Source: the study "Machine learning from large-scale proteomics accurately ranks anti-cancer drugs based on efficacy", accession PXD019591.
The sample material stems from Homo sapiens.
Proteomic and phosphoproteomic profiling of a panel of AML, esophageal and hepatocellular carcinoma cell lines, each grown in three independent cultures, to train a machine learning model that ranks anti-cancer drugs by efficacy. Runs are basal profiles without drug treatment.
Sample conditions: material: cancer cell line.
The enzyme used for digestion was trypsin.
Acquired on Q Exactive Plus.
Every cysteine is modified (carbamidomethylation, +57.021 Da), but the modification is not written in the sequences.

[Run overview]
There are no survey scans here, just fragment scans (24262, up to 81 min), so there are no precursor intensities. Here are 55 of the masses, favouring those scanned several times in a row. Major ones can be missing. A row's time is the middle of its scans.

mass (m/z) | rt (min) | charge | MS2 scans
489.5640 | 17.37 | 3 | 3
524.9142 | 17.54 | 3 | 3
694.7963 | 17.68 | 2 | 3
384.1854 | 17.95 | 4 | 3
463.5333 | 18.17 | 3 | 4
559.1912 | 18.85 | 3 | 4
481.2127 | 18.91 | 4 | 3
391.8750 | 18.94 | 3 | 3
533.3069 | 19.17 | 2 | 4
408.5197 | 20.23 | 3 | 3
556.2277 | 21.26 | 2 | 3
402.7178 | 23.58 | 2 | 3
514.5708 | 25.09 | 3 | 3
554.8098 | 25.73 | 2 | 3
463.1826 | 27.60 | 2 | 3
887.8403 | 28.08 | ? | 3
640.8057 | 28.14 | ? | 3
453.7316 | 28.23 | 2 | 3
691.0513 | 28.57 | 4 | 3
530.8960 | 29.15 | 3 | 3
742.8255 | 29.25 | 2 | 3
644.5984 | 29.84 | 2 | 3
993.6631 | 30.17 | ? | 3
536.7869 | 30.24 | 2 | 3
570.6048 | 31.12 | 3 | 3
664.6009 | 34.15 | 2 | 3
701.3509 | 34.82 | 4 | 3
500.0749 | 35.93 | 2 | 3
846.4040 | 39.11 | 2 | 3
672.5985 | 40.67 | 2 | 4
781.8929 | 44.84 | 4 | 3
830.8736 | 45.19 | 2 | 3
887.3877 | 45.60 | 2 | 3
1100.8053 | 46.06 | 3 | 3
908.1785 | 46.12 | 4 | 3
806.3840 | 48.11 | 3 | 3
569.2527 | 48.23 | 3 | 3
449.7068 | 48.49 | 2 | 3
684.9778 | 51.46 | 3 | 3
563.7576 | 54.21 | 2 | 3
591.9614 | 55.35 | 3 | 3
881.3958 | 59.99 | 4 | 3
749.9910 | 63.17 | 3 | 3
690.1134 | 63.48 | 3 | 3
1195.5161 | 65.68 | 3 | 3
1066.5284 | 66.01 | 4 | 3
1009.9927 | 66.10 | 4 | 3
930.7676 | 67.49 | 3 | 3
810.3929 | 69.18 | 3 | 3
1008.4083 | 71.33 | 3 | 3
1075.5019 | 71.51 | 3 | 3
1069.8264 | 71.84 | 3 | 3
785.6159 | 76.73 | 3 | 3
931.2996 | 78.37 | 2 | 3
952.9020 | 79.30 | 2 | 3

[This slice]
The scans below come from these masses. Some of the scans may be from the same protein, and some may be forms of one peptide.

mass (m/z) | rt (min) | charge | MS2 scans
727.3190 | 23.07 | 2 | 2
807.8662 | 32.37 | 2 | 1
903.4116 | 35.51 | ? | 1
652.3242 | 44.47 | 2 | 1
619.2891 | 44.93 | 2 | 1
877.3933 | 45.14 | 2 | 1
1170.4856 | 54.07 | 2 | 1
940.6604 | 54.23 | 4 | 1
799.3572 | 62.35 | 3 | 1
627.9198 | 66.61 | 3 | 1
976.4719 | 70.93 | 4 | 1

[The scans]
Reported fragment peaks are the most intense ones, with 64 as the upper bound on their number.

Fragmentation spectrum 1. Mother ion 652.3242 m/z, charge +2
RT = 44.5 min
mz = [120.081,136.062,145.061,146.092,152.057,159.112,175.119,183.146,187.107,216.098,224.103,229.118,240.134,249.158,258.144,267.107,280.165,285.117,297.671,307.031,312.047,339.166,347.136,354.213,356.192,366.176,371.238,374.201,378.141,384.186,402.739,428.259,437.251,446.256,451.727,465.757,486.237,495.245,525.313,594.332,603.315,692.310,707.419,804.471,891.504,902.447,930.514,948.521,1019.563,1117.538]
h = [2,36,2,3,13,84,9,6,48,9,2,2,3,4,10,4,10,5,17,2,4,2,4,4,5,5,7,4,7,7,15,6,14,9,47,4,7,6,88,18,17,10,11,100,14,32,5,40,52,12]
What it could be:
#1 SVAGSPLS[+79.9663]PGPVR (confidence 0.99)
Ions assigned: internal GS 145.061 | a2 159.112 | y1 175.119 | b2 187.107 | internal AGS 216.098 | b3-H2O 240.134 | b3 258.144 | y6-H3PO4 2+ 297.671 | y3-NH3 354.213 | y3 371.238 | internal PLS[+79.9663] 378.141 | b5-H2O 384.186 | y8-H3PO4 2+ 402.739 | y4 428.259 | y9-H3PO4 2+ 446.256 | y8 2+ 451.727 | y9-H2O 2+ 486.237 | y9 2+ 495.245 | y5 525.313 | y6 692.310 | y7-H3PO4 707.419 | y8-H3PO4 804.471 | y9-H3PO4 891.504 | y8 902.447 | y10-H3PO4 948.521 | y11-H3PO4 1019.563 | y11 1117.538

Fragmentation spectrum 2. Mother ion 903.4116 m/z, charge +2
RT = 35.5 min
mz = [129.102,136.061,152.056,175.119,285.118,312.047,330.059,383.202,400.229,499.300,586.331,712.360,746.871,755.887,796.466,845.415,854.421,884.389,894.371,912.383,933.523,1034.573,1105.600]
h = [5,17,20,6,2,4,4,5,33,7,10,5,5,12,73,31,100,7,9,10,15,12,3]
What it could be:
#1 S[+79.9663]QSSGSSATHPISVPGAR (confidence 0.45)
#2 SQS[+79.9663]SGSSATHPISVPGAR (confidence 0.35)
#3 SQSS[+79.9663]GSSATHPISVPGAR (confidence 0.10)
#4 SQSSGS[+79.9663]SATHPISVPGAR (confidence 0.05)
Ions assigned under the best match: y1 175.119 | b3-H3PO4 285.118 | y4-NH3 383.202 | y4 400.229 | y5 499.300 | y6 586.331 | y15 2+ 712.360 | y16-H2O 2+ 746.871 | y16 2+ 755.887 | y8 796.466 | p-H3PO4 2+ 854.421 | b10-H3PO4 912.383 | y9 933.523 | y10 1034.573 | y11 1105.600

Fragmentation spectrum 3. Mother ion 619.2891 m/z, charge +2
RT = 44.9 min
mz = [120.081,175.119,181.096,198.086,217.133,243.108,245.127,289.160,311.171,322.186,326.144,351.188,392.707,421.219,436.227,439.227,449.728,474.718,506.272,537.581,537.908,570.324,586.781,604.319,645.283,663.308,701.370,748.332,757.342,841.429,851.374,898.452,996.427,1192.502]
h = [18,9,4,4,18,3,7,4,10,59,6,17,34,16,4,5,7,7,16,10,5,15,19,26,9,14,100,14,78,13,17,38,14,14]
What it could be:
#1 GAIGGT[+79.9663]PPAFNR (confidence 0.99)
Ions assigned: F immonium 120.081 | y1 175.119 | y2 289.160 | y6 2+ 351.188 | y7-H3PO4 2+ 392.707 | y8-H3PO4 2+ 421.219 | y3 436.227 | b6-H3PO4 439.227 | y9-H3PO4 2+ 449.728 | y10-H3PO4 2+ 506.272 | y5 604.319 | y6 701.370 | y8-H3PO4 841.429 | y9-H3PO4 898.452 | y9 996.427

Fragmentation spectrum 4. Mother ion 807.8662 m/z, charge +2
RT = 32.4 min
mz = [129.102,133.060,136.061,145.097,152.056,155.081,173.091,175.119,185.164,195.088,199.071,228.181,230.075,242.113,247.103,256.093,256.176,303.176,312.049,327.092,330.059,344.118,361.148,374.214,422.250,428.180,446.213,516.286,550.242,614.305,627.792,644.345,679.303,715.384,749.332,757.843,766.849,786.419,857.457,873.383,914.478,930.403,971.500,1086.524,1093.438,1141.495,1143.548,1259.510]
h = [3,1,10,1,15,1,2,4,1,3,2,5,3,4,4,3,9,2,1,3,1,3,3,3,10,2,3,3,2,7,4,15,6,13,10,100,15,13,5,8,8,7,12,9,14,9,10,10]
What it could be:
#1 HGPPGPASGDGPNLNNN (confidence 0.90)
Ions assigned: y1 133.060 | b2 195.088 | y2-NH3 230.075 | y2 247.103 | y3-NH3 344.118 | y3 361.148 | b5 446.213 | b7 614.305 | b14 2+ 627.792 | b10 873.383 | b11 930.403 | b13 1141.495

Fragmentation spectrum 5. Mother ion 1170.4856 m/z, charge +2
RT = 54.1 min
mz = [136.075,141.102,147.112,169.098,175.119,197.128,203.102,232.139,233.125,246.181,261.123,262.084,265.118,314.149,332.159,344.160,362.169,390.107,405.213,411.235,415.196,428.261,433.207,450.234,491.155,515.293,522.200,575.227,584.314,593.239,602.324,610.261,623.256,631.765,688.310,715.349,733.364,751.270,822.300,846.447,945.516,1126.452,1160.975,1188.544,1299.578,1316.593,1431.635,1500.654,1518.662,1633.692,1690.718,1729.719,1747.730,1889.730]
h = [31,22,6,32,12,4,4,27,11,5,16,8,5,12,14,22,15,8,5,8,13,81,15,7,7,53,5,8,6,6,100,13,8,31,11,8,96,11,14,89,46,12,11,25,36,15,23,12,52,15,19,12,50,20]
What it could be:
#1 APYTCGGDSDQY[+79.9663]VLMSSPVGR (confidence 0.99)
Ions assigned: Y immonium 136.075 | a2 141.102 | b2 169.098 | y1 175.119 | internal PV 197.128 | y2 232.139 | internal PY 261.123 | internal TC 262.084 | internal YT 265.118 | b3-H2O 314.149 | b3 332.159 | internal PYT-H2O 344.160 | internal PYT 362.169 | internal CGGD 390.107 | a4 405.213 | y4-NH3 411.235 | b4-H2O 415.196 | y4 428.261 | b4 433.207 | y5 515.293 | internal PYTC 522.200 | b5-H2O 575.227 | y6-H2O 584.314 | b5 593.239 | y6 602.324 | y7-H2O 715.349 | y7 733.364 | b8 822.300 | y8 846.447 | y9 945.516 | y20-NH3 2+ 1126.452 | y10 1188.544 | y11-NH3 1299.578 | y11 1316.593 | y12 1431.635 | y13-H2O 1500.654 | y13 1518.662 | y14 1633.692 | y15 1690.718 | y16-H2O 1729.719 | y16 1747.730

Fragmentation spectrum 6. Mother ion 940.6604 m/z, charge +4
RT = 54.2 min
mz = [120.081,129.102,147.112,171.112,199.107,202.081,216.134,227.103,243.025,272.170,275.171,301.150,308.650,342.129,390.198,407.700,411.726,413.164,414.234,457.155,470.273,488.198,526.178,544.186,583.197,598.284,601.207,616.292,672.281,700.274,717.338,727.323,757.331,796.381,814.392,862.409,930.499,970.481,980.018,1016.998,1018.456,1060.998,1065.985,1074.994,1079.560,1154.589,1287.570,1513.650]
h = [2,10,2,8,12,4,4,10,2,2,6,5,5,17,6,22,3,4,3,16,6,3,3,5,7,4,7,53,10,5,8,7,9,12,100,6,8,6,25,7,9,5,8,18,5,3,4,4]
What it could be:
#1 SKPSS[+79.9663]PVVS[+79.9663]EKEFNLDDNIPEDDSGVPTPEDAGK (confidence 0.55)
#2 SKPS[+79.9663]SPVVS[+79.9663]EKEFNLDDNIPEDDSGVPTPEDAGK (confidence 0.20)
#3 SKPS[+79.9663]S[+79.9663]PVVSEKEFNLDDNIPEDDSGVPTPEDAGK (confidence 0.15)
Ions assigned under the best match: F immonium 120.081 | y1-H2O 129.102 | y1 147.112 | b2-NH3 199.107 | b2 216.134 | internal PE 227.103 | y3 275.171 | y6 2+ 308.650 | internal PED 342.129 | y4 390.198 | y8 2+ 407.700 | internal PEDA 413.164 | internal PEDD 457.155 | internal PEDDS 544.186 | y6-H2O 598.284 | internal PEDDSG 601.207 | y6 616.292 | y7 717.338 | y15 2+ 757.331 | y8-H2O 796.381 | y8 814.392 | b8 862.409 | y10 970.481 | b18-H3PO4 2+ 1018.456 | b19-H3PO4 2+ 1074.994 | y13 1287.570 | y15 1513.650

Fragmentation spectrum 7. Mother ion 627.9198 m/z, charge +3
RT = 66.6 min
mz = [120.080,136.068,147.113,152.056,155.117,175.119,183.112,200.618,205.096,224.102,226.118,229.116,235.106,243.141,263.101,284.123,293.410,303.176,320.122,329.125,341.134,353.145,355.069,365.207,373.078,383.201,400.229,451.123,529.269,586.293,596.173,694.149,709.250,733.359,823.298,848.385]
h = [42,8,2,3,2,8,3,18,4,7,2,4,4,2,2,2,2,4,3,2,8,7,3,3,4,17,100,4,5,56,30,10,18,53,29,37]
What it could be:
#1 S[+79.9663]PGEY[+79.9663]INIDFGEPGAR (confidence 0.99)
Ions assigned: F immonium 120.080 | y1 175.119 | y4 2+ 200.618 | internal FG 205.096 | b3-H3PO4 224.102 | internal PGA 226.118 | internal ID 229.116 | internal DF-CO 235.106 | internal DF 263.101 | internal PGE 284.123 | y3 303.176 | internal DFG 320.122 | b4-H3PO4 353.145 | internal EY[+79.9663]-H2O 355.069 | internal EY[+79.9663] 373.078 | y4-NH3 383.201 | y4 400.229 | b4 451.123 | y5 529.269 | y6 586.293 | b5-H3PO4 596.173 | b5 694.149 | b6-H3PO4 709.250 | y7 733.359 | b7-H3PO4 823.298 | y8 848.385

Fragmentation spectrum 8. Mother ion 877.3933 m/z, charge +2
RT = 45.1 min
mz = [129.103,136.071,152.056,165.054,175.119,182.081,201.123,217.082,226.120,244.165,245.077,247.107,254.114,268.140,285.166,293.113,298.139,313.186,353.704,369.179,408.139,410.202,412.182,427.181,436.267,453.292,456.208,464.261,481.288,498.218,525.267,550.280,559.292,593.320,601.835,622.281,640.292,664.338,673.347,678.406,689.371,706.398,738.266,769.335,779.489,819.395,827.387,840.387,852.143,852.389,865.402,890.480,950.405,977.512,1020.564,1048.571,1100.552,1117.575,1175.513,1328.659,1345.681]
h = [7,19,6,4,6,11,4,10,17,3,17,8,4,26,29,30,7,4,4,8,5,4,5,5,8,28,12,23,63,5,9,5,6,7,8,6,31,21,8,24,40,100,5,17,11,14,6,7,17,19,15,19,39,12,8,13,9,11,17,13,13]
What it could be:
#1 QRPVPQPSSAS[+79.9663]LDEY (confidence 0.85)
#2 QRPVPQPSS[+79.9663]ASLDEY (confidence 0.10)
Ions assigned under the best match: y1 182.081 | internal DE-CO 217.082 | internal PQ 226.120 | internal DE 245.077 | b2-NH3 268.140 | b2 285.166 | y2-H2O 293.113 | y3-H2O 408.139 | internal PQPS 410.202 | a4 453.292 | b4-NH3 464.261 | b4 481.288 | b11-H3PO4 2+ 559.292 | b13-H3PO4 2+ 673.347 | a6 678.406 | b6-NH3 689.371 | b6 706.398 | b8 890.480 | y9-H3PO4 950.405 | b9 977.512 | b11-H3PO4 1117.575 | y11-H3PO4 1175.513 | b13-H3PO4 1345.681

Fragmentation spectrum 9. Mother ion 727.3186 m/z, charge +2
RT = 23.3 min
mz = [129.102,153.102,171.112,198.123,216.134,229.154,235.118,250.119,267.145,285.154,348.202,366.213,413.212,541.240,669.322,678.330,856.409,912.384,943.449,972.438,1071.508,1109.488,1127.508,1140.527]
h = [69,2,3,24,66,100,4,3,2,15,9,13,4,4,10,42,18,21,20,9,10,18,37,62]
What it could be:
#1 SKS[+79.9663]QSSGSSATHPI (confidence 0.75)
#2 S[+79.9663]KSQSSGSSATHPI (confidence 0.10)
Ions assigned under the best match: b2-H2O 198.123 | b2 216.134 | y2 229.154 | internal HP 235.118 | b3-H3PO4 285.154 | y3-H2O 348.202 | y3 366.213 | b4-H3PO4 413.212 | p-H3PO4 2+ 678.330 | y9 856.409 | y10 943.449 | y11 1071.508 | b12-H3PO4 1127.508 | y12-H3PO4 1140.527

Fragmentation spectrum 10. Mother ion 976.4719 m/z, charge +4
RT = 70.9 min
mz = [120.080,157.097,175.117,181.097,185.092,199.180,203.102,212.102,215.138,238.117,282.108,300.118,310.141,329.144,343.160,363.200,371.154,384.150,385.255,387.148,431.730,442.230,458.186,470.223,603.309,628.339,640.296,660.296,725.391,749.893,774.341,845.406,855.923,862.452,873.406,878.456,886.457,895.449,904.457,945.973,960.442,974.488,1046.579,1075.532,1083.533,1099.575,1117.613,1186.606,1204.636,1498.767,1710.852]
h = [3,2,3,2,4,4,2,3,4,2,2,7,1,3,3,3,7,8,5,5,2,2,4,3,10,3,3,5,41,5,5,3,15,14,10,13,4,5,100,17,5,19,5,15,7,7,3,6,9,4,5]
What it could be:
#1 LLPNGDYLNVSPSDAVTTGT[+79.9663]PPDFFSAALHPGGEPLR (confidence 0.90)
Ions assigned: F immonium 120.080 | internal SP-CO 157.097 | y1 175.117 | internal SP 185.092 | a2 199.180 | internal TT 203.102 | internal PN 212.102 | internal PSD-H2O 282.108 | internal PSD 300.118 | internal PPD 310.141 | y7 2+ 363.200 | internal PSDA 371.154 | internal PNGD 384.150 | y3 385.255 | internal SPSD 387.148 | y8 2+ 431.730 | internal PSDAV 470.223 | y17 3+ 603.309 | y6 628.339 | internal PNGDYL 660.296 | y7 725.391 | y14 2+ 749.893 | y16 2+ 855.923 | y8 862.452 | b8 886.457 | y17-H2O 2+ 895.449 | y17 2+ 904.457 | y18-H3PO4 2+ 945.973 | y19-H3PO4 2+ 974.488 | y10 1046.579 | y21-H3PO4 2+ 1075.532 | b10 1099.575 | y11 1117.613 | b11 1186.606 | y12 1204.636 | y14 1498.767 | y16 1710.852

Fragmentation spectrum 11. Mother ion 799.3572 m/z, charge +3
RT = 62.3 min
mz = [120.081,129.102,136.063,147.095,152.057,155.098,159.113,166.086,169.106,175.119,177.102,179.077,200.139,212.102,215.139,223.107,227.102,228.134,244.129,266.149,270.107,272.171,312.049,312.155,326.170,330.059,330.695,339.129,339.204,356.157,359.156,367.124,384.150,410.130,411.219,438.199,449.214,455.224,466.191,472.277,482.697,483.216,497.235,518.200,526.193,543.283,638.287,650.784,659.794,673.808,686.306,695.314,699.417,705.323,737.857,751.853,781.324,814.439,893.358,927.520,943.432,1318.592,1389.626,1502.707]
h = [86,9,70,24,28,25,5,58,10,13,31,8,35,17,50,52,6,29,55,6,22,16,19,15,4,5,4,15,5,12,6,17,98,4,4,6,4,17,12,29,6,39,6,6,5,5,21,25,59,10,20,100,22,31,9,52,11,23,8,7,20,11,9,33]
What it could be: none found

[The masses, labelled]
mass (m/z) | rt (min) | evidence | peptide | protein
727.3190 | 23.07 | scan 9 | SKS[+79.9663]QSSGSSATHPI (site uncertain) | IRS2
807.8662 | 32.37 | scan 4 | HGPPGPASGDGPNLNNN | IRS2
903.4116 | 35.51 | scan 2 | S[+79.9663]QSSGSSATHPISVPGAR (site uncertain) | IRS2
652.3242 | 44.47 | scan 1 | SVAGSPLS[+79.9663]PGPVR | IRS2
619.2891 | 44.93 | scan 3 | GAIGGT[+79.9663]PPAFNR | NONO
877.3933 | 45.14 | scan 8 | QRPVPQPSSAS[+79.9663]LDEY (site uncertain) | IRS2
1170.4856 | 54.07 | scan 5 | APYTCGGDSDQY[+79.9663]VLMSSPVGR | IRS2
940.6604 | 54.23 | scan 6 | SKPSS[+79.9663]PVVS[+79.9663]EKEFNLDDNIPEDDSGVPTPEDAGK (site uncertain) | SASH3
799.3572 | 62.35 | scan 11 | unlabelled | -
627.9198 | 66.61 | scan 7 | S[+79.9663]PGEY[+79.9663]INIDFGEPGAR | IRS2
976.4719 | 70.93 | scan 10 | LLPNGDYLNVSPSDAVTTGT[+79.9663]PPDFFSAALHPGGEPLR | IRS2

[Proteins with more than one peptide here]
- Scans 1, 2, 4, 5, 7, 8, 9 and 10: 8 peptides of Insulin receptor substrate 2 (IRS2, Q9Y4H2). These scans cover residues 7-23, 304-323, 384-396, 584-598, 760-796, 812-832 and 915-930 of its 1338 residues.